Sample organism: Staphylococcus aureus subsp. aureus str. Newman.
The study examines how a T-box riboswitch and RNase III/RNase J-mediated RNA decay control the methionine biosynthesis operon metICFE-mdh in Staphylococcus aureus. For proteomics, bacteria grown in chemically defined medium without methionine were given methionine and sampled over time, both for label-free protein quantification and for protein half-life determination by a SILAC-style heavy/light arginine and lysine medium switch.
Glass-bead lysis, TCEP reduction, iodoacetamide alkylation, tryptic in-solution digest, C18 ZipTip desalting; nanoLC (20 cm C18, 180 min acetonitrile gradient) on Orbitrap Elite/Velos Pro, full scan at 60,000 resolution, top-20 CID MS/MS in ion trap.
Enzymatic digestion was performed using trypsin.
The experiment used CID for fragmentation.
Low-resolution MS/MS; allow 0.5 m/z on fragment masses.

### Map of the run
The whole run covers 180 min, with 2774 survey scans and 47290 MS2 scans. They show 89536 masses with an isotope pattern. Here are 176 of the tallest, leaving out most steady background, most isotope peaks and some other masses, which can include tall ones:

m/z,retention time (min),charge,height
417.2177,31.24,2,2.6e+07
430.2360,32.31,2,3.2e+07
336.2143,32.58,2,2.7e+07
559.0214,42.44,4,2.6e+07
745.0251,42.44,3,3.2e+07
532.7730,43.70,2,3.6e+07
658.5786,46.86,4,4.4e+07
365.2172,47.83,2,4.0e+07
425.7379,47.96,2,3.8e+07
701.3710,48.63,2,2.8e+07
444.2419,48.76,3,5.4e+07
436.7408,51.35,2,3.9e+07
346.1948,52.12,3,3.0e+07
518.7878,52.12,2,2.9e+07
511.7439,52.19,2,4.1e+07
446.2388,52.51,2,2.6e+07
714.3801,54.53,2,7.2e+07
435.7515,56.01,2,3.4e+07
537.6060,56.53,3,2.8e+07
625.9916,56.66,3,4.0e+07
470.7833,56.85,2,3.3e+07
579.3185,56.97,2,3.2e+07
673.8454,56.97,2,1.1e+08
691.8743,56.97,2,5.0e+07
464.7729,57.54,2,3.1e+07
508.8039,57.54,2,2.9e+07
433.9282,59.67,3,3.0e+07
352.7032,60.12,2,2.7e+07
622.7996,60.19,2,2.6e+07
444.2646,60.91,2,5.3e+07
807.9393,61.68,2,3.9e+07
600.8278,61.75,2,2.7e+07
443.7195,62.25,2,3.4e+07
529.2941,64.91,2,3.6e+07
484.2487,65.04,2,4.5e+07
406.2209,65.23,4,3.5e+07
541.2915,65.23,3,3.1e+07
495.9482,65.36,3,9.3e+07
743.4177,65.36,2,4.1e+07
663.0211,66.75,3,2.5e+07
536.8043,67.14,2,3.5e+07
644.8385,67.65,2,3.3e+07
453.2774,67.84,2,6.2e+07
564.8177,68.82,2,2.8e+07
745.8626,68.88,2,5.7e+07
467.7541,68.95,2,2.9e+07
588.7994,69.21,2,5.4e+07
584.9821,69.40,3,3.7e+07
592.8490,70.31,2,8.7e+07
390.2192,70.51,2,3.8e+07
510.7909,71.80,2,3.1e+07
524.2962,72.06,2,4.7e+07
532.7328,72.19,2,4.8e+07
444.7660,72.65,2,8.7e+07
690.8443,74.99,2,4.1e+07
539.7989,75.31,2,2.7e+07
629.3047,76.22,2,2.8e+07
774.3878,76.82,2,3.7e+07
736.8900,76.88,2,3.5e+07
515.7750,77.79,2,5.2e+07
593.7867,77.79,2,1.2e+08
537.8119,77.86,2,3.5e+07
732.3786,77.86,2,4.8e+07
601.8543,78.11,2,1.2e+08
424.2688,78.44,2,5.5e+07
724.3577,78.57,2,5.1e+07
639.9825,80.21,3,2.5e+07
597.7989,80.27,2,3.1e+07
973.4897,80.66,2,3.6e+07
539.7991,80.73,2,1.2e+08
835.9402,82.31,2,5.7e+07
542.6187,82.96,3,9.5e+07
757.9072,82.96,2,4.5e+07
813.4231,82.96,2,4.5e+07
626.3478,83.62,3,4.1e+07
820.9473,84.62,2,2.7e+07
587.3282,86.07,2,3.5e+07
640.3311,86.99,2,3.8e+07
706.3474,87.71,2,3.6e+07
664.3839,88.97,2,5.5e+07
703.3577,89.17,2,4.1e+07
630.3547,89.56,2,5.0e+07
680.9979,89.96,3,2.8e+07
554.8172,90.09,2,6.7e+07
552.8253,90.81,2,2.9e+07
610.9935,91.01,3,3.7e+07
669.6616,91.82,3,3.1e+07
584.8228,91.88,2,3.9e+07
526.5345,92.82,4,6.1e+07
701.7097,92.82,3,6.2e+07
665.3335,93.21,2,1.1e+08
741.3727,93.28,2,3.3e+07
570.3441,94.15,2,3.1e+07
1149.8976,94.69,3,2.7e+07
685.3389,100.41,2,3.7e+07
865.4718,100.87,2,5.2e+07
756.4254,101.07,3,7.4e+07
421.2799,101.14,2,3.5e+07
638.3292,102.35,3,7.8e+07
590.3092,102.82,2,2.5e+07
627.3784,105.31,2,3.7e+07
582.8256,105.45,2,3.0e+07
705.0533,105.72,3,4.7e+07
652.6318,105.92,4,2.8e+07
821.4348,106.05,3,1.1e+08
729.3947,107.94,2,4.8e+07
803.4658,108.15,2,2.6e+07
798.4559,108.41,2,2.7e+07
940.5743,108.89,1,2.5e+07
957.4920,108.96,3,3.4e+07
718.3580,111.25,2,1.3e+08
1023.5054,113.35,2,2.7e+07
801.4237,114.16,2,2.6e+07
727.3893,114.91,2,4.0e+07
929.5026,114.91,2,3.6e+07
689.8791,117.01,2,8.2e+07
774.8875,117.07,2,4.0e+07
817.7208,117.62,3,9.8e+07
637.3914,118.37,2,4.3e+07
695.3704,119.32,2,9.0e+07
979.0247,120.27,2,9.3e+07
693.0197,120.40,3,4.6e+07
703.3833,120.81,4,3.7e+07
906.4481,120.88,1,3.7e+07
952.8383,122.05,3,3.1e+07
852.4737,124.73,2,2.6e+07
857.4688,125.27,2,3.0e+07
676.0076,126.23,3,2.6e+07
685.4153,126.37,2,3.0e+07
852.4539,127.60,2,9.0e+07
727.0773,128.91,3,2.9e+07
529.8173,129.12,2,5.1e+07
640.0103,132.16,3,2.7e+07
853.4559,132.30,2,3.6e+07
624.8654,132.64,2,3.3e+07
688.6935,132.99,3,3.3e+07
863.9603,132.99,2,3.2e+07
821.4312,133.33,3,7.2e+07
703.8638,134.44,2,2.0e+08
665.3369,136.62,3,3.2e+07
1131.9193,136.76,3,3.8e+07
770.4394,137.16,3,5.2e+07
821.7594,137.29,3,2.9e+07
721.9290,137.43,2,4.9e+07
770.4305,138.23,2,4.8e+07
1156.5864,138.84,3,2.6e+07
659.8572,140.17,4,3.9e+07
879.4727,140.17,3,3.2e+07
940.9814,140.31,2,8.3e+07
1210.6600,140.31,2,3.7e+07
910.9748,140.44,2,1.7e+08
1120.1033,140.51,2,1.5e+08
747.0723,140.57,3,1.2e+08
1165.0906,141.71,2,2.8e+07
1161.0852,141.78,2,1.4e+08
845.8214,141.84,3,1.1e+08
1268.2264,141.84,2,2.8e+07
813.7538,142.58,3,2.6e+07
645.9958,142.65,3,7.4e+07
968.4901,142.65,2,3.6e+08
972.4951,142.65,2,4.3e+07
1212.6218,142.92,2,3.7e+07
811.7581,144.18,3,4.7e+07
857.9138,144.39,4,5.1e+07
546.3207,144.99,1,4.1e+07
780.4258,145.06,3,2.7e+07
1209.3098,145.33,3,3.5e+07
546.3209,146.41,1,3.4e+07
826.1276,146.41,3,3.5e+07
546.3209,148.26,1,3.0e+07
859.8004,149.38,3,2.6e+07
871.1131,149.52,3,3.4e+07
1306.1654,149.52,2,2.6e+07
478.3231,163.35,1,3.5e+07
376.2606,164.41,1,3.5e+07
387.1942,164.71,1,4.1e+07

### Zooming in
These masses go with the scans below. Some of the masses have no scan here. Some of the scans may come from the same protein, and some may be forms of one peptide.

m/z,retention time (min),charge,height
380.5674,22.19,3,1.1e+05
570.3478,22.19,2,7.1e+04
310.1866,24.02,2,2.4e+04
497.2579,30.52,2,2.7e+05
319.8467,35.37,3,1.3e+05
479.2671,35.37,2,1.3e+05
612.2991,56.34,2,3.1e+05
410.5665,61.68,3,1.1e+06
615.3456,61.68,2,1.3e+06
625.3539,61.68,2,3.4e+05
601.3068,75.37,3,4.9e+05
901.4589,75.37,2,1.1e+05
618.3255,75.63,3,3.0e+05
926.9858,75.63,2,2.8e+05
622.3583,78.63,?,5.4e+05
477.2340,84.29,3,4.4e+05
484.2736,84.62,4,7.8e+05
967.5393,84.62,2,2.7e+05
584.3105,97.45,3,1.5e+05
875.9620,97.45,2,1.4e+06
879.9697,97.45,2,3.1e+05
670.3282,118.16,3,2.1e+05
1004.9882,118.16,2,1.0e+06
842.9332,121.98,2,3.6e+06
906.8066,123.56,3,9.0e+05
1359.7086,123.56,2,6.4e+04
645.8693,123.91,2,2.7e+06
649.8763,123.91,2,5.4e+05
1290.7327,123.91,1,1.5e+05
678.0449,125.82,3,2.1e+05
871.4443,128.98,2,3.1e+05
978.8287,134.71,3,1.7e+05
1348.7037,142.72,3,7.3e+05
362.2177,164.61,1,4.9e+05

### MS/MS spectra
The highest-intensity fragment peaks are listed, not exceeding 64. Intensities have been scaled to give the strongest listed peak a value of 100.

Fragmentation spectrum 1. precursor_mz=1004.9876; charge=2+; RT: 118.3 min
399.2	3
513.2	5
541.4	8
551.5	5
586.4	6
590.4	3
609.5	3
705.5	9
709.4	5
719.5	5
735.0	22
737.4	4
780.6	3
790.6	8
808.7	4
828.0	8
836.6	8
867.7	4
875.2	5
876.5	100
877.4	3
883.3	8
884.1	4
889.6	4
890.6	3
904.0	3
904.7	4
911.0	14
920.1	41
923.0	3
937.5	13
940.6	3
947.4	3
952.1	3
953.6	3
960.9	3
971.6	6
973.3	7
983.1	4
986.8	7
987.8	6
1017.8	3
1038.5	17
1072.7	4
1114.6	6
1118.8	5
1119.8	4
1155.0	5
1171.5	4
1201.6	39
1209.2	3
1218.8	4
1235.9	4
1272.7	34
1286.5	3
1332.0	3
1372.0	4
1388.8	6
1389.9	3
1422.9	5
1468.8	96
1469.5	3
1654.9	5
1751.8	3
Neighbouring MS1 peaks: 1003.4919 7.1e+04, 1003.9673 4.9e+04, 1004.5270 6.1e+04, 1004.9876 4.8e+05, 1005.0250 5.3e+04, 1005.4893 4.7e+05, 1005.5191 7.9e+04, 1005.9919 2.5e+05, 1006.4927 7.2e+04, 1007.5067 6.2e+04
Marked peaks:
- y5, 590.4
- y6 +D, 705.5
- y7 +M, 836.6
- y8 +T, 937.5
- y9 +T, 1038.5
- y10 +Y, 1201.6
- y11 +A, 1272.7
- y13 +PV, 1468.8
- y13²⁺, 735.0
- y14 +W, 1654.9
- y14²⁺, 828.0
- y15 +P, 1751.8
- y15²⁺, 876.5
- y16²⁺ +S, 920.1
- b5, 541.4
- b7 +PV, 737.4
- b9 +AY, 971.6
- b10 +T, 1072.7
- y16-H2O²⁺, 911.0
- b7-H2O, 719.5
- b8-H2O, 790.6
- b9-H2O, 953.6
- a7, 709.4
- a8, 780.6
Ranking:
- GLSPWPVAYTTMDDTNLK (prob. 0.99)
Source protein: Methionyl-tRNA formyltransferase (fmt, A6QGB6)

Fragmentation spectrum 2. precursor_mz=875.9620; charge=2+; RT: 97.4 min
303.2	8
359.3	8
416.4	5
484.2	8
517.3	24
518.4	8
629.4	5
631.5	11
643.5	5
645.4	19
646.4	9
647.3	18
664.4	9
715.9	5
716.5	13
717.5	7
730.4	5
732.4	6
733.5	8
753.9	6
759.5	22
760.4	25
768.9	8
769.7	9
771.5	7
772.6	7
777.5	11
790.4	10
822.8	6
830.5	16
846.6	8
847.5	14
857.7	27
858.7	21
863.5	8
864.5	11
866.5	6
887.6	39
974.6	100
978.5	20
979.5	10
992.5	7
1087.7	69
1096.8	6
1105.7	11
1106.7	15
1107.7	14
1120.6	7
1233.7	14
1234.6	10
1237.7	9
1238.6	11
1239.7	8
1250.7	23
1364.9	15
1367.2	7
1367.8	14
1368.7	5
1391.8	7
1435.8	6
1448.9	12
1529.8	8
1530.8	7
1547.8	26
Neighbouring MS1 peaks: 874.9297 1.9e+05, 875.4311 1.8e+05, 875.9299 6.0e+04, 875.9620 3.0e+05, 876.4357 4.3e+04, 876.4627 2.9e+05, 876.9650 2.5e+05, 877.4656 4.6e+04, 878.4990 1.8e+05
Marked peaks:
- y3 +VGK, 303.2
- y4 +L, 416.4
- y5 +T, 517.3
- y6 +N, 631.5
- y8 +AQ, 830.5
- y9 +G, 887.6
- y10 +S, 974.6
- y11 +L, 1087.7
- y12 +Y, 1250.7
- y13 +N, 1364.9
- y14 +A, 1435.8
- y15²⁺ +A, 753.9
- b6, 664.4
- b7 +L, 777.5
- b8 +S, 864.5
- b10 +GA, 992.5
- b11 +Q, 1120.6
- b14 +NTL, 1448.9
- b15 +V, 1547.8
- y12-NH3, 1233.7
- b5-NH3, 484.2
- b6-NH3, 647.3
- b7-NH3, 760.4
- b8-NH3, 847.5
- b15-H2O, 1529.8
- a4, 359.3
- y7 or b7-H2O, 759.5
- y5+i, 518.4
Ranking:
- MLAANYLSGAQNTLVGK (prob. 0.99)
Source protein: Methionyl-tRNA formyltransferase (fmt, A6QGB6)

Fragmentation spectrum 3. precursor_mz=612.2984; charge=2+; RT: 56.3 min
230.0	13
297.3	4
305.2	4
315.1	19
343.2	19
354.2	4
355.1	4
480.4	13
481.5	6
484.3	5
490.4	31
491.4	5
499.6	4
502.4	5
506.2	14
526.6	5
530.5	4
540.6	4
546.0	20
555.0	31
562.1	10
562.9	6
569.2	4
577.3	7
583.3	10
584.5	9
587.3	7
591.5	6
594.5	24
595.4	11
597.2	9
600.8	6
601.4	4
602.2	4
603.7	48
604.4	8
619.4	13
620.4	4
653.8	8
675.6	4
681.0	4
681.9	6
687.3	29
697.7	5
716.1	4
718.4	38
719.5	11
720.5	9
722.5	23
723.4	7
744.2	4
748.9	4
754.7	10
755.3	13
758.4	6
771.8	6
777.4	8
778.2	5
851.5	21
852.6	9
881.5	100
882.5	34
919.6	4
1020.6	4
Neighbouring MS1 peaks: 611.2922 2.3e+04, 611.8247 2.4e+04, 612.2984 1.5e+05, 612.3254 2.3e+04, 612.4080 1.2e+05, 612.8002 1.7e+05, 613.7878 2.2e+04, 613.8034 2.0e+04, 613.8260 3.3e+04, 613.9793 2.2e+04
Marked peaks:
- y3 +TGK, 305.2
- y5 +NA, 490.4
- y6 +E, 619.4
- y7 +V, 718.4
- y8 +Y, 881.5
- y11²⁺ +GGI, 555.0
- b3 +DGG, 230.0
- b4 +I, 343.2
- b5 +Y, 506.2
- b9, 919.6
- b10 +T, 1020.6
- y6-H2O, 601.4
- y6-NH3, 602.2
- y11-H2O²⁺, 546.0
- b6-H2O, 587.3
- a4, 315.1
- a6, 577.3
- p-H2O²⁺, 603.7
- y5+i, 491.4
- y6+i, 620.4
- y7+i, 719.5
- y8+i, 882.5
Ranking:
- DGGIYVENATGK (prob. 0.99)
Source protein: Na+/alanine symporter family protein (NWMN_0883, A0A0H3K7V2)

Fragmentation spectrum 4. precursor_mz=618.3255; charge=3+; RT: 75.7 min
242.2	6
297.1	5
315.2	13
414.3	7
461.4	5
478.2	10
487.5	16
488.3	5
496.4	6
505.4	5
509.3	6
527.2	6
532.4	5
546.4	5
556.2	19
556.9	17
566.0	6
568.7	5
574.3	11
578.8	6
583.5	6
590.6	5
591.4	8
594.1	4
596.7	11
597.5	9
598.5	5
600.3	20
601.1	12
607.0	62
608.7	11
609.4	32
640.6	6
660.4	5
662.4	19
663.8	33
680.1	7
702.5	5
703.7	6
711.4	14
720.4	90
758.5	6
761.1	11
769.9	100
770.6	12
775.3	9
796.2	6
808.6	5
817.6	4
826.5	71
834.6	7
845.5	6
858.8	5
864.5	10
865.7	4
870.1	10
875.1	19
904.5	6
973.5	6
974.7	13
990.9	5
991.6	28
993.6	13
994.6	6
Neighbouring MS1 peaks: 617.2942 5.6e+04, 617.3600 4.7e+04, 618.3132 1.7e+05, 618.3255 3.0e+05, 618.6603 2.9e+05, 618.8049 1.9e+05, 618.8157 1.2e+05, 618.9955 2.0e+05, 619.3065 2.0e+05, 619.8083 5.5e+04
Marked peaks:
- y6, 711.4
- y10²⁺, 578.8
- y11²⁺ +G, 607.0
- y12²⁺ +I, 663.8
- y13²⁺ +L, 720.4
- y14²⁺ +V, 769.9
- y15²⁺ +L, 826.5
- y16²⁺ +S, 870.1
- b4, 414.3
- b5 +L, 527.2
- b5-H2O, 509.3
- b3 or y3-H2O, 315.2
- b14²⁺ or y14-H2O²⁺, 761.1
Ranking:
- NSLVLIGDKDSNYTSVK (prob. 0.99)
Source protein: Molybdenum ABC transporter, periplasmic molybdate-binding protein (modA, A0A0H3K9Z9)

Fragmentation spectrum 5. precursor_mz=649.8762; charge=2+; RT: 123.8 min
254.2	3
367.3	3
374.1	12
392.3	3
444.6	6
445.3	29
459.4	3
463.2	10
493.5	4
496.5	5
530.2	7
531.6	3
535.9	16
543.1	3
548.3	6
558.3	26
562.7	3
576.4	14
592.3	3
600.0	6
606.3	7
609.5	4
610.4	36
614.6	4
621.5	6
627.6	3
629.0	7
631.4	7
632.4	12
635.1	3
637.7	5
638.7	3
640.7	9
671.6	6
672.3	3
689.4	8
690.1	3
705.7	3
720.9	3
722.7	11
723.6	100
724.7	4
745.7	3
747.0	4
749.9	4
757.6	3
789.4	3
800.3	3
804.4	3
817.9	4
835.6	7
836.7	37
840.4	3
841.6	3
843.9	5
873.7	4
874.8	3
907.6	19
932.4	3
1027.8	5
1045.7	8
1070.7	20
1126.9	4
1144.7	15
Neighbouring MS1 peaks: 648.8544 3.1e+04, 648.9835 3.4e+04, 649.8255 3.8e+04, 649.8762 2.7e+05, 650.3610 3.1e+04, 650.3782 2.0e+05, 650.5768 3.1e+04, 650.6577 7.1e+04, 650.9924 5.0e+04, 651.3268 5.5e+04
Marked peaks:
- y2 +VK[+8.0142], 254.2
- y3 +L, 367.3
- y4 +E, 496.5
- y5 +N, 610.4
- y6 +L, 723.6
- y7 +I, 836.7
- y8 +A, 907.6
- y9 +Y, 1070.7
- y9²⁺, 535.9
- b3 +EVY, 392.3
- b4 +A, 463.2
- b5 +I, 576.4
- b9, 1045.7
- b10 +V, 1144.7
- b4-H2O, 445.3
- b5-H2O, 558.3
- b6-H2O, 671.6
- p-H2O²⁺, 640.7
- y6+i, 724.7
Ranking:
- EVYAILNELVK[+8.0142] (prob. 0.99)
Source protein: Polyribonucleotide nucleotidyltransferase (pnp, A6QGH3)

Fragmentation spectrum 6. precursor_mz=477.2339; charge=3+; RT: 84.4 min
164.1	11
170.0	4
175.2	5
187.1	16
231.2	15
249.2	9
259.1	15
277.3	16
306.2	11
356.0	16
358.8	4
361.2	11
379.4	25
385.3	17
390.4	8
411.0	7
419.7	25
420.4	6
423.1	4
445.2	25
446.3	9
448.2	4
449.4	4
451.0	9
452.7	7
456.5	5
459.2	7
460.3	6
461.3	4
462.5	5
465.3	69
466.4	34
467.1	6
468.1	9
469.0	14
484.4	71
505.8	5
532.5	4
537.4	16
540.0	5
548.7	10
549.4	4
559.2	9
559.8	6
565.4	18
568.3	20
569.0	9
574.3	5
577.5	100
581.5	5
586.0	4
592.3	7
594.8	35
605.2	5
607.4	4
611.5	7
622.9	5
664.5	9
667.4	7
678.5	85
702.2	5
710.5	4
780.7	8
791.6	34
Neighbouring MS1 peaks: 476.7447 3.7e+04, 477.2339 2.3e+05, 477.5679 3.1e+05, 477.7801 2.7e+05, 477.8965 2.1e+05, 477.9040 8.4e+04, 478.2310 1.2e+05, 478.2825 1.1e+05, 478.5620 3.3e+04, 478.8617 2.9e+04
Marked peaks:
- y1 +R, 175.2
- y2 +W, 361.2
- y4 +HI, 611.5
- y5 +V, 710.5
- y5²⁺, 356.0
- y6²⁺ +Q, 419.7
- y7²⁺ +E, 484.4
- y8²⁺ +E, 548.7
- y9²⁺ +G, 577.5
- y9³⁺, 385.3
- b2 +EF, 277.3
- b5 +GEE, 592.3
- b2-H2O, 259.1
- b4-H2O, 445.2
- a2, 249.2
- a3 or y4²⁺, 306.2
- b4-H2O+i, 446.3
Ranking:
- EFGEEQVHIWR (prob. 0.99)
Source protein: 2,3-bisphosphoglycerate-dependent phosphoglycerate mutase (gpmA, A6QJQ5)

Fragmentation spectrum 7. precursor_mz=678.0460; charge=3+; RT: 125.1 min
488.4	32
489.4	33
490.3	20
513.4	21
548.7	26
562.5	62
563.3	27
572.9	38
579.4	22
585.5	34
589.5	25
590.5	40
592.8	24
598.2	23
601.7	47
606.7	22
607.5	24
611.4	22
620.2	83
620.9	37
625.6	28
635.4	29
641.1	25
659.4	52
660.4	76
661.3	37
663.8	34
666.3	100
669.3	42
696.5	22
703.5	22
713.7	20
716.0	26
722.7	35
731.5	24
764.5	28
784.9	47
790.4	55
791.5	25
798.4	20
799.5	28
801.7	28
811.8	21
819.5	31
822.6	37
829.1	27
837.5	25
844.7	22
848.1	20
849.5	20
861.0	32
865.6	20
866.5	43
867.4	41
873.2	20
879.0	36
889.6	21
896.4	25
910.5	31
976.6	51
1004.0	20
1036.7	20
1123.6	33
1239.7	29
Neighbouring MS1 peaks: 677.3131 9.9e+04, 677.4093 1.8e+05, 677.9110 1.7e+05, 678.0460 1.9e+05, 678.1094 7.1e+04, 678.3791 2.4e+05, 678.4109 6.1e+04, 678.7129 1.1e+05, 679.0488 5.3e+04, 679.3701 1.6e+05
Marked peaks:
- y7, 837.5
- b8, 910.5
- b9²⁺ +D, 513.4
- b11²⁺ +VA, 598.2
- b13²⁺ +FT, 722.7
- b15²⁺ +SL, 822.6
- b16²⁺ +L, 879.0
- y5 or b11-H2O²⁺, 589.5
Ranking:
- VRENNIAIDVAFTSLLTR (prob. 0.90)
Source protein: 2,3-bisphosphoglycerate-dependent phosphoglycerate mutase (gpmA, A6QJQ5)

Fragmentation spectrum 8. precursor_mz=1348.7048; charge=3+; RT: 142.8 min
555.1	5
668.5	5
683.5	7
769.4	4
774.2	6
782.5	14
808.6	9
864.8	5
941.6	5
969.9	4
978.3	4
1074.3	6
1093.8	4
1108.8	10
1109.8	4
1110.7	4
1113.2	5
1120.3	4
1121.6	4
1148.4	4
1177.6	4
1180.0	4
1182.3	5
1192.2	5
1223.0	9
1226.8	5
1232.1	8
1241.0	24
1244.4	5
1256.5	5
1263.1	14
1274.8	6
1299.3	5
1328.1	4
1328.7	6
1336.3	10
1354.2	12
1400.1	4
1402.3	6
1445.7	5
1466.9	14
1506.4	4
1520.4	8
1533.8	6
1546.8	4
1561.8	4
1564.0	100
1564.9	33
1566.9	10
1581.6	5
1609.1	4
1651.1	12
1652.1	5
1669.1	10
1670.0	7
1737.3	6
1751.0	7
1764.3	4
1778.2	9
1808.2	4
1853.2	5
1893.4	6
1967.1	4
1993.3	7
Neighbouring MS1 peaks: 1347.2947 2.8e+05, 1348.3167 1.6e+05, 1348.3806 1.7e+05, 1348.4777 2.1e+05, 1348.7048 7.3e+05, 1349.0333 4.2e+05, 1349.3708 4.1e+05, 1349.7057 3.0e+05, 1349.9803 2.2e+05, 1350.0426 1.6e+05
Marked peaks:
- y7, 808.6
- y10 +TQA, 1108.8
- y10²⁺, 555.1
- y13 +QDD, 1466.9
- y14 +P, 1564.0
- y14²⁺, 782.5
- y18, 1993.3
- y29²⁺, 1581.6
- b16, 1651.1
- b17 +I, 1764.3
- b18 +E, 1893.4
- b32²⁺, 1669.1
- b34²⁺ +FA, 1778.2
- b9-H2O, 864.8
- b12-H2O, 1223.0
- b21-H2O²⁺, 1074.3
- b24²⁺ or b12, 1241.0
- y10+i, 1109.8
- y14+i, 1564.9
- b16+i, 1652.1
Ranking:
- LSVLGADLLKETLPSIIEGTNESVPQDDTQATFASNIR with an M+1 precursor (prob. 0.85)
Source protein: Methionyl-tRNA formyltransferase (fmt, A6QGB6)

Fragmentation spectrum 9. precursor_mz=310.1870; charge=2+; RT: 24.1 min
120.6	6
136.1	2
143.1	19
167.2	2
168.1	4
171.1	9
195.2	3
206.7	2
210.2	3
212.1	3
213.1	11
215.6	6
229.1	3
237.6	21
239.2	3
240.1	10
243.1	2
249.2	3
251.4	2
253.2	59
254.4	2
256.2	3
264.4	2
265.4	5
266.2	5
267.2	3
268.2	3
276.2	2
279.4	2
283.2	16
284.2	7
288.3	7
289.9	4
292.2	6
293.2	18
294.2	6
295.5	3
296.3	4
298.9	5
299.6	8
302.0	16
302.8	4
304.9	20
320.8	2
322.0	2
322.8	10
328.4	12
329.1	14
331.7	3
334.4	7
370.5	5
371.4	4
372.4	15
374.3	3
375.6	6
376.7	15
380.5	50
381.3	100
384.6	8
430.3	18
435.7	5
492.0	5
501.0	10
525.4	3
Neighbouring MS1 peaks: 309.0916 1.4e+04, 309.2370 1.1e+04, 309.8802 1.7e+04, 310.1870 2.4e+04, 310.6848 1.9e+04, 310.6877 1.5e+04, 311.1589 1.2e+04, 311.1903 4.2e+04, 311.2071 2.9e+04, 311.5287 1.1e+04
Marked peaks: none
Ranking: no reliable match

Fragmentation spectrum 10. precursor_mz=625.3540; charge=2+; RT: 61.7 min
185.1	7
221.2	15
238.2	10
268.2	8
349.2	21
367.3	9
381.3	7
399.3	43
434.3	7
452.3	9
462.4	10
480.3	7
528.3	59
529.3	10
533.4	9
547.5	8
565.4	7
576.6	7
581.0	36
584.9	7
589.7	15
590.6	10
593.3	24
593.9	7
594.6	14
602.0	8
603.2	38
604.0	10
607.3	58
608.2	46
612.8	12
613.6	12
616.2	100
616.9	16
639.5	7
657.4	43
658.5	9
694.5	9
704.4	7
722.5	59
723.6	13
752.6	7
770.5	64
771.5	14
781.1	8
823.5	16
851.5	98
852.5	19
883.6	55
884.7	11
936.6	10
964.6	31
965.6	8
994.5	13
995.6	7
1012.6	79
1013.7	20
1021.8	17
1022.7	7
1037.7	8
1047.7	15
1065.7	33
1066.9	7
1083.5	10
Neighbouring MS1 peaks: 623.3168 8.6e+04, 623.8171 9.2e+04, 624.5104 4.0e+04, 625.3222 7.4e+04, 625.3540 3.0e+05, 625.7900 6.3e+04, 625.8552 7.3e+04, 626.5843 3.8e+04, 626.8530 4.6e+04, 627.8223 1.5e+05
Marked peaks:
- y1 +R[+10.0083], 185.1
- y3 +IT, 399.3
- y4 +E, 528.3
- y5 +E, 657.4
- y6 +I, 770.5
- y7 +I, 883.6
- y8 +E, 1012.6
- b2 +AR[+10.0083], 238.2
- b3 +E, 367.3
- b4 +I, 480.3
- b6 +IE, 722.5
- b7 +E, 851.5
- b8 +I, 964.6
- b9 +T, 1065.7
- b9²⁺, 533.4
- y2-H2O, 268.2
- y3-H2O, 381.3
- y5-H2O, 639.5
- y6-H2O, 752.6
- b2-NH3, 221.2
- b3-H2O, 349.2
- b4-H2O, 462.4
- b6-H2O, 704.4
- b9-H2O, 1047.7
- a4, 452.3
- a5, 565.4
- a6, 694.5
- a7, 823.5
- a9, 1037.7
- p-H2O²⁺, 616.2
- y4+i, 529.3
- y5+i, 658.5
- b6+i, 723.6
- y6+i, 771.5
- b7+i, 852.5
- y7+i, 884.7
- b8+i, 965.6
- y8+i, 1013.7
- b9+i, 1066.9
Ranking:
- AR[+10.0083]EIIEEITR[+10.0083] (prob. 0.99)
Source protein: Polyribonucleotide nucleotidyltransferase (pnp, A6QGH3)

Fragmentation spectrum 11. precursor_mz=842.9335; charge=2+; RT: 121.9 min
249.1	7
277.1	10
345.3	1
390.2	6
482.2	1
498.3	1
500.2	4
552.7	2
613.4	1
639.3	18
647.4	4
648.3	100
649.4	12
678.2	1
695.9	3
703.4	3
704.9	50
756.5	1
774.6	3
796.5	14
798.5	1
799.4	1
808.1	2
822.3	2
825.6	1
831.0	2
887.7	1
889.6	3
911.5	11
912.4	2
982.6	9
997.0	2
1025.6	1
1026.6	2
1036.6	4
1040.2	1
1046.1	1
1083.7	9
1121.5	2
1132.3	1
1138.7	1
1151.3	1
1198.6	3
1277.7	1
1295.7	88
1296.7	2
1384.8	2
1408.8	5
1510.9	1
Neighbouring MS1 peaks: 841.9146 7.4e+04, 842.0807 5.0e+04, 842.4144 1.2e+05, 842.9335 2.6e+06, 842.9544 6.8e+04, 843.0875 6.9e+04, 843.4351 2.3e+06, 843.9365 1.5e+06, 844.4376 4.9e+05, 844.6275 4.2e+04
Marked peaks:
- y6, 796.5
- y7 +D, 911.5
- y8 +A, 982.6
- y9 +T, 1083.7
- y10 +D, 1198.6
- y11 +P, 1295.7
- y11²⁺, 648.3
- y12 +I, 1408.8
- y12²⁺, 704.9
- b2 +YI, 277.1
- b3 +I, 390.2
- b6 +PDT, 703.4
- b8 +AD, 889.6
- b9 +F, 1036.6
- b11 +PY, 1296.7
- y11-H2O²⁺, 639.3
- y12-H2O²⁺, 695.9
- b7-H2O, 756.5
- a2, 249.1
- y7+i, 912.4
Ranking:
- YIIPDTADFPYTIR (prob. 0.99)
Source protein: Polyribonucleotide nucleotidyltransferase (pnp, A6QGH3)

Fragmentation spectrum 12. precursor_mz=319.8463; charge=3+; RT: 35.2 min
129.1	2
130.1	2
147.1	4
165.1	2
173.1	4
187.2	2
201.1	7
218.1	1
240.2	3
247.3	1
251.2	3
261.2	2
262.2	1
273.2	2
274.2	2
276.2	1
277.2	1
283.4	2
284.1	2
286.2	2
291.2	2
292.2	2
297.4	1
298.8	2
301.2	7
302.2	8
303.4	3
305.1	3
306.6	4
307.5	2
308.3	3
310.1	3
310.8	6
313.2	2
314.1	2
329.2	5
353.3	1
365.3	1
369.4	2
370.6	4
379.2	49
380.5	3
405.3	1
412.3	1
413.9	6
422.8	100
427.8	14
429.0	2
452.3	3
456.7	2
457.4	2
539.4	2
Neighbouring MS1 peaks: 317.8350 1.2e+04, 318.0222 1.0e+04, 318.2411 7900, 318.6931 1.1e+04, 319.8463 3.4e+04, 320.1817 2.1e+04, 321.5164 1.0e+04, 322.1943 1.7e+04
Marked peaks:
- y3 +PGR, 329.2
- y5²⁺ +NK, 286.2
- y6²⁺ +W, 379.2
- y7²⁺ +S, 422.8
- b2 +IS, 201.1
- a2, 173.1
Ranking:
- ISWNKPGR (prob. 0.99)
Source protein: Methionyl-tRNA formyltransferase (fmt, A6QGB6)

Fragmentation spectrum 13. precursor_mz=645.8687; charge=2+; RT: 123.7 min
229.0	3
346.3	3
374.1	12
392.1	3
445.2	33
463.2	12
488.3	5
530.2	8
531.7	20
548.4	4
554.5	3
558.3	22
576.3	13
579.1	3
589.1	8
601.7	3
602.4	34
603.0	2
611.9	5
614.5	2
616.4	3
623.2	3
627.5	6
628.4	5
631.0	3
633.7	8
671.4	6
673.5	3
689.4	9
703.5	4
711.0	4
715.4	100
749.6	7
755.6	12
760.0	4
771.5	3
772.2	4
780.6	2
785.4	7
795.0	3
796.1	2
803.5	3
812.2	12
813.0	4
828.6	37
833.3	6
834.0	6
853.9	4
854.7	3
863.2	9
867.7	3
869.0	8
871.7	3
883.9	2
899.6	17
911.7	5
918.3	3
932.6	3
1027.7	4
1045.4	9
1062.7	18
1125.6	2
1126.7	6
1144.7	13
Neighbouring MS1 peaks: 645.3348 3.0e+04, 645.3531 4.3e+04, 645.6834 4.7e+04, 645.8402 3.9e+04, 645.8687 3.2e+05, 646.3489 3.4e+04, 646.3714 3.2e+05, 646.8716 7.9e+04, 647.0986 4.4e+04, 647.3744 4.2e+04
Relative to scan 5, the neutral mass is about 8.02 Da lighter. Recurring here: that scan's b3, b4, b5 and b10. Shifted by that mass: scan 5's y4 to 488.3, y5 to 602.4, y6 to 715.4, y7 to 828.6, y8 to 899.6.
Marked peaks:
- y4, 488.3
- y5 +N, 602.4
- y6 +L, 715.4
- y7 +I, 828.6
- y8 +A, 899.6
- y9 +Y, 1062.7
- y9²⁺, 531.7
- b2 +EV, 229.0
- b3 +Y, 392.1
- b4 +A, 463.2
- b5 +I, 576.3
- b6 +L, 689.4
- b7 +N, 803.5
- b8 +E, 932.6
- b10 +LV, 1144.7
- b3-H2O, 374.1
- b4-H2O, 445.2
- b5-H2O, 558.3
- b6-H2O, 671.4
- b7-H2O, 785.4
- b10-H2O, 1126.7
Ranking:
- EVYAILNELVK (prob. 0.99)
Source protein: Polyribonucleotide nucleotidyltransferase (pnp, A6QGH3)

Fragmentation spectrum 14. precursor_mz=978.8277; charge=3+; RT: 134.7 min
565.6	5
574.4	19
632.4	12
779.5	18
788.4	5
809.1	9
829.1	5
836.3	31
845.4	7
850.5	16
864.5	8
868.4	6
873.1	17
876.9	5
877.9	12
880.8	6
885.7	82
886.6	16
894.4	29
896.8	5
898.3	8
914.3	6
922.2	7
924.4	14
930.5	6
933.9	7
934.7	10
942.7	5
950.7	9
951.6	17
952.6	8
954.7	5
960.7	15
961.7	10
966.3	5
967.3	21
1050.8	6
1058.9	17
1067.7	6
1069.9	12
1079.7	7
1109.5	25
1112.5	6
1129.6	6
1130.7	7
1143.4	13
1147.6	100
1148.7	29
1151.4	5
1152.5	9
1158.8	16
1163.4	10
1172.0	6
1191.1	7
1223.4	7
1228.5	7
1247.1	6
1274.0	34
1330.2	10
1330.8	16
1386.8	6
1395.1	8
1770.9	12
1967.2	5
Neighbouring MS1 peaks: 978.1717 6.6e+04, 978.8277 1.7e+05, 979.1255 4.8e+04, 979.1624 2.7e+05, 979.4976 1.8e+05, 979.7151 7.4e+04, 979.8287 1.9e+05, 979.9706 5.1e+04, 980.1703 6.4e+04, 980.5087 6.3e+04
Marked peaks:
- y6, 632.4
- y8 +AF, 850.5
- y9 +T, 951.6
- y11 +PV, 1147.6
- y11²⁺, 574.4
- y16²⁺, 877.9
- y17²⁺ +L, 934.7
- y19²⁺ +TF, 1058.9
- y20²⁺ +T, 1109.5
- y21²⁺ +V, 1158.8
- y22²⁺ +E, 1223.4
- y23²⁺ +T, 1274.0
- y24²⁺ +I, 1330.2
- b9, 1067.7
- b15²⁺, 894.4
- b20²⁺, 1152.5
- y11-H2O, 1129.6
- y11-NH3, 1130.7
- b15-NH3, 1770.9
- b15-H2O²⁺, 885.7
- b19-H2O²⁺, 1069.9
- b20-H2O²⁺, 1143.4
- y7 or b13-NH3²⁺, 779.5
- b14-H2O²⁺ or b14-NH3²⁺, 836.3
- y9+i, 952.6
- y11+i, 1148.7
Ranking:
- QFITEVTTFLHQENVPVTAFGKGENQ (prob. 0.99)
Source protein: Uncharacterized protein (NWMN_0799, A0A0H3K6Z1)

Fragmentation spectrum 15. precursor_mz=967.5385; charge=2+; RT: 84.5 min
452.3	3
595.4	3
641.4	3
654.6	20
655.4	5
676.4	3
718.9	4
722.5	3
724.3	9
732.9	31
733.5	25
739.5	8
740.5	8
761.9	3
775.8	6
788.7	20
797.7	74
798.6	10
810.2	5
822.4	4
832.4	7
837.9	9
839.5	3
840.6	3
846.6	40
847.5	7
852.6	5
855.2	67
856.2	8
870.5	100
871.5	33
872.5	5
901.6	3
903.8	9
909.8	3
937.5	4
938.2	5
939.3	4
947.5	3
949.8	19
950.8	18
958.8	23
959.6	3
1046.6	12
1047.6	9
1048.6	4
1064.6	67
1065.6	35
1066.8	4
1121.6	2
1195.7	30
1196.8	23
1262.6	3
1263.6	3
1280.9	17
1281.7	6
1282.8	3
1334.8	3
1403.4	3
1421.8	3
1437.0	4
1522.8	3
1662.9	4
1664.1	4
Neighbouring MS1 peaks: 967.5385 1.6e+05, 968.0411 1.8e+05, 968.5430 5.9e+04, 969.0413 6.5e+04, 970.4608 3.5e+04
Marked peaks:
- y6, 654.6
- y8 +SE, 870.5
- y11 +PLD, 1195.7
- y12²⁺ +R, 676.4
- y13²⁺ +I, 732.9
- y14²⁺ +E, 797.7
- y15²⁺ +D, 855.2
- y16²⁺ +P, 903.8
- b6, 739.5
- b9 +PLD, 1064.6
- b11 +SE, 1280.9
- b13²⁺ +VG, 718.9
- b15 +IL, 1662.9
- y8-H2O, 852.6
- y12-NH3, 1334.8
- y14-H2O²⁺, 788.7
- b4-H2O, 452.3
- b6-NH3, 722.5
- b9-H2O, 1046.6
- b11-NH3, 1263.6
- p-H2O²⁺, 958.8
- y6+i, 655.4
- y8+i, 871.5
- b9+i, 1065.6
- y11+i, 1196.8
- b11+i, 1281.7
- b15+i, 1664.1
Ranking:
- KPDEIRPLDSEVGILPR (prob. 0.99)
Source protein: Polyribonucleotide nucleotidyltransferase (pnp, A6QGH3)

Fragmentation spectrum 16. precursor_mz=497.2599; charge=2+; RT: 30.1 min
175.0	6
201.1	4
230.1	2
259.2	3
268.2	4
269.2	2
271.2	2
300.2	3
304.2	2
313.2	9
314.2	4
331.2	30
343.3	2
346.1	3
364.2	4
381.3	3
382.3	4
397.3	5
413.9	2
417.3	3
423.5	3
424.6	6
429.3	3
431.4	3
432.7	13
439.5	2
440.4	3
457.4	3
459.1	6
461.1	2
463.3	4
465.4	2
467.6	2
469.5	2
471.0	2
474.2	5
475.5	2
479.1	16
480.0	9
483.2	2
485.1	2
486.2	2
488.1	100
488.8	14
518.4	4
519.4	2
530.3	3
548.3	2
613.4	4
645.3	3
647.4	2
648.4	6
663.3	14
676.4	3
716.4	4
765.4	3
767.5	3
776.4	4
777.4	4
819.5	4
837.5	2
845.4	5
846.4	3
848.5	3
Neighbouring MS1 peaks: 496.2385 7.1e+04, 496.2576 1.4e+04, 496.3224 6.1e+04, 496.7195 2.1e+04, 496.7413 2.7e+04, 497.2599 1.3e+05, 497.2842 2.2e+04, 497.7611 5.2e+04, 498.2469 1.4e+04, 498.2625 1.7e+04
Marked peaks:
- y1 +R, 175.0
- y2 +R, 331.2
- y7²⁺, 432.7
- b2 +EA, 201.1
- b3 +Y, 364.2
- b5 +LA, 548.3
- b6 +D, 663.3
- b7 +R, 819.5
- y2-H2O, 313.2
- y3-NH3, 429.3
- y5-NH3, 613.4
- y6-NH3, 776.4
- b3-H2O, 346.1
- b5-H2O, 530.3
- b6-H2O, 645.3
- p-H2O²⁺, 488.1
Ranking:
- EAYLADRR (prob. 0.99)
Source protein: 2,3-bisphosphoglycerate-dependent phosphoglycerate mutase (gpmA, A6QJQ5)

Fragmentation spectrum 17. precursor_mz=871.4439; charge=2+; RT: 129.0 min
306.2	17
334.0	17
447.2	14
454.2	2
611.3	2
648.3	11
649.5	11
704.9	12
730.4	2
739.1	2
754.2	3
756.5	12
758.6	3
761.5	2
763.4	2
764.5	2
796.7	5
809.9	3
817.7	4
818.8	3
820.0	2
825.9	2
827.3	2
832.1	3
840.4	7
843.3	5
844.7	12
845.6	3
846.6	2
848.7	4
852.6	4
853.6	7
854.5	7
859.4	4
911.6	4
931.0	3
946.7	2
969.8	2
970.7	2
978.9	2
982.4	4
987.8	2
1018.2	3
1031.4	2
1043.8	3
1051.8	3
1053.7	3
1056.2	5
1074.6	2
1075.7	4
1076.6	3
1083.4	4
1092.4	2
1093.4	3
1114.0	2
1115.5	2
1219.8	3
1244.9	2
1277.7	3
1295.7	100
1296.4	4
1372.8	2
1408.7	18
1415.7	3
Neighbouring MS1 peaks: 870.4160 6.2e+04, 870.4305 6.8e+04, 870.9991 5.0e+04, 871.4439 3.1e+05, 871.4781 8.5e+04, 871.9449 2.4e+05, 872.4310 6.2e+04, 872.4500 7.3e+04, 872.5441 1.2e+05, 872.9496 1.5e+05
Compared with scan 11, this peptide measures about 57.02 Da heavier. The peaks in common include scan 11's y7, y8, y11, y11²⁺, y12 and y12²⁺. Shifted by that mass: scan 11's b2 to 334.0, b3 to 447.2, b9 to 1093.4.
Marked peaks:
- y5, 649.5
- y7 +DF, 911.6
- y8 +A, 982.4
- y11 +PDT, 1295.7
- y11²⁺, 648.3
- y12 +I, 1408.7
- y12²⁺, 704.9
- y13²⁺ +I, 761.5
- b2 +[+57.0215]-YI, 334.0
- b3 +I, 447.2
- b9, 1093.4
- y11-H2O, 1277.7
- a2, 306.2
Ranking:
- [+57.0215]-YIIPDTADFPYTIR (prob. 0.85)
Source protein: Polyribonucleotide nucleotidyltransferase (pnp, A6QGH3)

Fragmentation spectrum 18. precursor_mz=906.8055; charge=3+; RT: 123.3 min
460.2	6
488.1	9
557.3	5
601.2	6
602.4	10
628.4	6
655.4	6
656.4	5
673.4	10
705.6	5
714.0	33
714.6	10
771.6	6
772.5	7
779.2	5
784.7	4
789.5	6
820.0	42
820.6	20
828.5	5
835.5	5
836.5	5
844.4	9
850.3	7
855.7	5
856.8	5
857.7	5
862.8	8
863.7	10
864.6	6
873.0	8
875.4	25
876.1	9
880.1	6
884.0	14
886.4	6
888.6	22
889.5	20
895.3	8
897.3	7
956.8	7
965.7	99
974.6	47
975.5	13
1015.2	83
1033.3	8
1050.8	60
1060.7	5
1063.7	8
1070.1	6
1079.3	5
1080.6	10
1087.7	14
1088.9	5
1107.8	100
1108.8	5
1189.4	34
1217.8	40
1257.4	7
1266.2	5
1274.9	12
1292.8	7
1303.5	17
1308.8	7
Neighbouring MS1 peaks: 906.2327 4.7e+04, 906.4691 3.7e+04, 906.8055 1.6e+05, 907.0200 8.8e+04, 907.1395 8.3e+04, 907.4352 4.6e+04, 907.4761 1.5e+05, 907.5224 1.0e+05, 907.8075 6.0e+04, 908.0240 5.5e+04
Marked peaks:
- y8, 974.6
- y9 +L, 1087.7
- y12²⁺ +PNK, 714.0
- y14²⁺ +PD, 820.0
- y15²⁺ +Q, 884.0
- y16²⁺ +Y, 965.7
- y17²⁺ +V, 1015.2
- y18²⁺ +A, 1050.8
- y19²⁺ +N, 1107.8
- y20²⁺ +Y, 1189.4
- y21²⁺ +G, 1217.8
- y22²⁺ +N, 1274.9
- y23²⁺ +G, 1303.5
- b8, 789.5
- b10 +YQ, 1080.6
- b12 +PD, 1292.8
- b16²⁺, 873.0
- b6-H2O, 601.2
- b6-NH3, 602.4
- b7-NH3, 673.4
- b8-NH3, 772.5
- y8²⁺ or b5-NH3, 488.1
- y8+i, 975.5
- y9+i, 1088.9
Ranking:
- LGNGYNAVYQPDPNKLPNAVFWLK (prob. 0.99)
Source protein: Na+/alanine symporter family protein (NWMN_0883, A0A0H3K7V2)

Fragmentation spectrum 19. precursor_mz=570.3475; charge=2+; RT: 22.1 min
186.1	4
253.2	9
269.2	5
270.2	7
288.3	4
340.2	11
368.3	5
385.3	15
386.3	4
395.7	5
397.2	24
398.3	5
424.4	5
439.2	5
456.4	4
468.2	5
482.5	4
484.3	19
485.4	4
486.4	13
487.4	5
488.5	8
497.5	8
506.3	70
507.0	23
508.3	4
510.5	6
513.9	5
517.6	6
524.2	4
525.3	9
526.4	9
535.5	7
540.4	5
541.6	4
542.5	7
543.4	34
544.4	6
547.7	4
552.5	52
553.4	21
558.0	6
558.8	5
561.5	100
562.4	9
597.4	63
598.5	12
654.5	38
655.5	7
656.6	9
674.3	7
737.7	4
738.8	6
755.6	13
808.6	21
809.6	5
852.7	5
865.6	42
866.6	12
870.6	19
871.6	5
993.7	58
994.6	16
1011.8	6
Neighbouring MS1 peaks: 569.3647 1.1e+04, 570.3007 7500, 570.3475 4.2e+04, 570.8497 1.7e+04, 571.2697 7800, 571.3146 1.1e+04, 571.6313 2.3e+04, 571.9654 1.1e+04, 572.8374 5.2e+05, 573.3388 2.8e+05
Marked peaks:
- y5, 486.4
- y6 +G, 543.4
- y7 +I, 656.6
- y8 +V, 755.6
- y9 +D, 870.6
- y10²⁺ +R, 513.9
- b2 +IR, 270.2
- b3 +D, 385.3
- b4 +V, 484.3
- b5 +I, 597.4
- b6 +G, 654.5
- b8 +PG, 808.6
- b9 +G, 865.6
- b10 +K, 993.7
- b10²⁺, 497.5
- y6-NH3, 526.4
- y9-H2O, 852.7
- b2-NH3, 253.2
- b3-NH3, 368.3
- a4, 456.4
- p-H2O²⁺, 561.5
- b3+i, 386.3
- b4+i, 485.4
- y5+i, 487.4
- y6+i, 544.4
- b5+i, 598.5
- b6+i, 655.5
- b8+i, 809.6
- b9+i, 866.6
- y9+i, 871.6
- b10+i, 994.6
Ranking:
- IRDVIGPGGKK (prob. 0.99)
Source protein: Polyribonucleotide nucleotidyltransferase (pnp, A6QGH3)

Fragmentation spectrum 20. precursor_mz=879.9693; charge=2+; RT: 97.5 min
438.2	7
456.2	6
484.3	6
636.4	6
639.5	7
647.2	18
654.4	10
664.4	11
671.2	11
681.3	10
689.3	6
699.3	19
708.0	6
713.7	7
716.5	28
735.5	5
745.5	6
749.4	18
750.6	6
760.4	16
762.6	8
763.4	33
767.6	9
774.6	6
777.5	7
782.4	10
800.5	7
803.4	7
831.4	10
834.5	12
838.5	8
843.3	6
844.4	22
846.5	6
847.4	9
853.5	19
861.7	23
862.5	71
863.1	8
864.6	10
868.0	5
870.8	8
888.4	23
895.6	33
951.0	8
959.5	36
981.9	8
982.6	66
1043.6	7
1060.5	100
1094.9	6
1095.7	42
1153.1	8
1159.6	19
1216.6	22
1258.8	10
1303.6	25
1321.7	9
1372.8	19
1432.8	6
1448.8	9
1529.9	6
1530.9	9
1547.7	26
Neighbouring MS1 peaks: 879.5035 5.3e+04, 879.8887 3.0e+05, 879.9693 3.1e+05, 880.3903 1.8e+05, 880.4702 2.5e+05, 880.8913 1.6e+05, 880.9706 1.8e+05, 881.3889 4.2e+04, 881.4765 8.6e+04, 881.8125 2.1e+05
Compared with scan 2, the neutral mass is about 8.01 Da heavier. The peaks in common include that scan's b6, b7, b8 and b14. Shifted by that mass: that scan's y6 to 639.5, y8 to 838.5, y9 to 895.6, y10 to 982.6, y11 to 1095.7.
Marked peaks:
- y6, 639.5
- y7 +Q, 767.6
- y8 +A, 838.5
- y9 +G, 895.6
- y10 +S, 982.6
- y11 +L, 1095.7
- y12 +Y, 1258.8
- y13 +N, 1372.8
- b6, 664.4
- b7 +L, 777.5
- b8 +S, 864.6
- b14, 1448.8
- y7-NH3, 750.6
- b5-NH3, 484.3
- b6-NH3, 647.2
- b7-NH3, 760.4
- b8-H2O, 846.5
- b8-NH3, 847.4
- b12-H2O, 1216.6
- b15-H2O, 1529.9
- b15-NH3, 1530.9
- a6, 636.4
Ranking:
- MLAANYLSGAQNTLVGK[+8.0142] (prob. 0.99)
Source protein: Methionyl-tRNA formyltransferase (fmt, A6QGB6)

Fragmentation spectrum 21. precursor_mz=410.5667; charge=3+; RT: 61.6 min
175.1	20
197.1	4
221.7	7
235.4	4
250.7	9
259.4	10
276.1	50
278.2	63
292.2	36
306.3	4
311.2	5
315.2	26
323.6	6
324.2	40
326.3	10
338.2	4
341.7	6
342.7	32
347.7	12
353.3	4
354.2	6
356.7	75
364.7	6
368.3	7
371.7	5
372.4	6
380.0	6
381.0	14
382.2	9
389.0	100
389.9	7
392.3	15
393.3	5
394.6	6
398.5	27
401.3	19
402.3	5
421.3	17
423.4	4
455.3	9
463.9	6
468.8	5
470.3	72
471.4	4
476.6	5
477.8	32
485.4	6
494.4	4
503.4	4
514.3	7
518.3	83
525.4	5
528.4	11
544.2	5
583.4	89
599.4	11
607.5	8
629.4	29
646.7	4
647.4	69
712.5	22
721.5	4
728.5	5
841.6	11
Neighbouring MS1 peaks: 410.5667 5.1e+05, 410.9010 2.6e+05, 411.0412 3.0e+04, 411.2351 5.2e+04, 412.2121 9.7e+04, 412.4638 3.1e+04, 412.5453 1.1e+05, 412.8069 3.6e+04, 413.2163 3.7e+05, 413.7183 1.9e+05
Marked peaks:
- y1 +R, 175.1
- y2 +T, 276.1
- y3 +I, 389.0
- y4 +E, 518.3
- y5 +E, 647.4
- y5²⁺, 324.2
- y6²⁺ +I, 381.0
- b4, 470.3
- b5 +I, 583.4
- b5²⁺, 292.2
- b6 +E, 712.5
- b6²⁺, 356.7
- b7 +E, 841.6
- b7²⁺, 421.3
- b8²⁺ +I, 477.8
- b9²⁺ +T, 528.4
- y5-H2O²⁺, 315.2
- b6-H2O²⁺, 347.7
- y3+i, 389.9
- b4+i, 471.4
Ranking:
- AREIIEEITR (prob. 0.99)
Source protein: Polyribonucleotide nucleotidyltransferase (pnp, A6QGH3)

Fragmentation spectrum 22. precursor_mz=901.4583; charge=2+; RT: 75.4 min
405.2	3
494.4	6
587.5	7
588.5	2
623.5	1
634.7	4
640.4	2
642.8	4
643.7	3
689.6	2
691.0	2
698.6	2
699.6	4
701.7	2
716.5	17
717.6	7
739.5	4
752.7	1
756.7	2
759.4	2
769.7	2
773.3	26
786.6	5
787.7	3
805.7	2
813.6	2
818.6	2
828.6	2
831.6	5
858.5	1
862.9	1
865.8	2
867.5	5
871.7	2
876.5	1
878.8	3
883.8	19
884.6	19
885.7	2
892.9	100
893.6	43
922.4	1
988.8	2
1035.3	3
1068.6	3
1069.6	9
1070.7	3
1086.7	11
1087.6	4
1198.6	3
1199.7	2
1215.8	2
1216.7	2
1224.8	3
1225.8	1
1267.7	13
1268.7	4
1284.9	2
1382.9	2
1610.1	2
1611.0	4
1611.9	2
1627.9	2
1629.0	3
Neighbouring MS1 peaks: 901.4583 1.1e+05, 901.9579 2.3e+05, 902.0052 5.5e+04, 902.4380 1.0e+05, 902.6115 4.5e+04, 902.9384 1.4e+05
Marked peaks:
- y6, 716.5
- y7 +D, 831.6
- y8²⁺ +R, 494.4
- y13²⁺, 773.3
- b3 +QEF, 405.2
- b9, 1086.7
- b10 +E, 1215.8
- b14, 1627.9
- y6-H2O, 698.6
- y11-NH3, 1267.7
- y14-H2O²⁺, 828.6
- b9-H2O, 1068.6
- b9-NH3, 1069.6
- b10-NH3, 1198.6
- b14-NH3, 1611.0
- p-H2O²⁺, 892.9
- y6+i, 717.6
- b9-NH3+i, 1070.7
- b9+i, 1087.6
- b10-NH3+i, 1199.7
- b10+i, 1216.7
- b14-NH3+i, 1611.9
Ranking:
- QEFIPAERDEALVER (prob. 0.99)
Source protein: Polyribonucleotide nucleotidyltransferase (pnp, A6QGH3)

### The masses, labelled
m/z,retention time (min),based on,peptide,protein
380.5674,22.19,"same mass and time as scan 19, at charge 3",IRDVIGPGGKK,pnp
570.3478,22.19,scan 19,IRDVIGPGGKK,pnp
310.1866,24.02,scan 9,unknown,-
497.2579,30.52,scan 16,EAYLADRR,gpmA
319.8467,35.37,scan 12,ISWNKPGR,fmt
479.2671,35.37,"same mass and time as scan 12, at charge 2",ISWNKPGR,fmt
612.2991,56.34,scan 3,DGGIYVENATGK,Na+/alanine symporter family protein (A0A0H3K7V2)
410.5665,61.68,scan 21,AREIIEEITR,pnp
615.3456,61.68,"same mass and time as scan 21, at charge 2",AREIIEEITR,pnp
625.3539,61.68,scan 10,AR[+10.0083]EIIEEITR[+10.0083],pnp
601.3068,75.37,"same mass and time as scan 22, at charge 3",QEFIPAERDEALVER,pnp
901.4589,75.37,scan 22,QEFIPAERDEALVER,pnp
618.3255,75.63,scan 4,NSLVLIGDKDSNYTSVK,modA
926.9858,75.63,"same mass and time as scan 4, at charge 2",NSLVLIGDKDSNYTSVK,modA
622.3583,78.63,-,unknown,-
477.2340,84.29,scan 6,EFGEEQVHIWR,gpmA
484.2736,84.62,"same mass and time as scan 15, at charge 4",KPDEIRPLDSEVGILPR,pnp
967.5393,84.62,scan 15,KPDEIRPLDSEVGILPR,pnp
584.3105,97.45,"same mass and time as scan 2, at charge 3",MLAANYLSGAQNTLVGK,fmt
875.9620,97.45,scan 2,MLAANYLSGAQNTLVGK,fmt
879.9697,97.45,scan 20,MLAANYLSGAQNTLVGK[+8.0142],fmt
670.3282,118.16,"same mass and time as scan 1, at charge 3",GLSPWPVAYTTMDDTNLK,fmt
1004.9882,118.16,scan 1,GLSPWPVAYTTMDDTNLK,fmt
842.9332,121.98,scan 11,YIIPDTADFPYTIR,pnp
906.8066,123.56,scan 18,LGNGYNAVYQPDPNKLPNAVFWLK,Na+/alanine symporter family protein (A0A0H3K7V2)
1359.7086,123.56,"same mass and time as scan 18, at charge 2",LGNGYNAVYQPDPNKLPNAVFWLK,Na+/alanine symporter family protein (A0A0H3K7V2)
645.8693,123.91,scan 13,EVYAILNELVK,pnp
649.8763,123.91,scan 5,EVYAILNELVK[+8.0142],pnp
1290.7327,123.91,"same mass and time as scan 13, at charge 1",EVYAILNELVK,pnp
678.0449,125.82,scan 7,VRENNIAIDVAFTSLLTR,gpmA
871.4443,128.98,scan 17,[+57.0215]-YIIPDTADFPYTIR,pnp
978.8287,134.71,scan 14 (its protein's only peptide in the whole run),QFITEVTTFLHQENVPVTAFGKGENQ,Uncharacterized protein (A0A0H3K6Z1) (rests on one peptide)
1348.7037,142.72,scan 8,LSVLGADLLKETLPSIIEGTNESVPQDDTQATFASNIR with an M+1 precursor,fmt
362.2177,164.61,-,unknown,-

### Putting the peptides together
- Scans 1, 2, 8, 12 and 20: 4 peptides of Methionyl-tRNA formyltransferase (fmt, A6QGB6). These scans cover residues 168-205, 211-218, 226-243 and 292-308 of its 311 residues.
- Scans 3 and 18: 2 peptides of Na+/alanine symporter family protein (NWMN_0883, A0A0H3K7V2). These scans cover residues 358-369 and 506-529 of its 542 residues.
- Scans 5, 10, 11, 13, 15, 17, 19, 21 and 22: 6 peptides of Polyribonucleotide nucleotidyltransferase (pnp, A6QGH3). These scans cover residues 231-245, 296-306, 324-340, 417-430, 569-579 and 612-621 of its 698 residues.
- Scans 6, 7 and 16: 3 peptides of 2,3-bisphosphoglycerate-dependent phosphoglycerate mutase (gpmA, A6QJQ5). These scans cover residues 43-60, 104-114 and 130-137 of its 228 residues.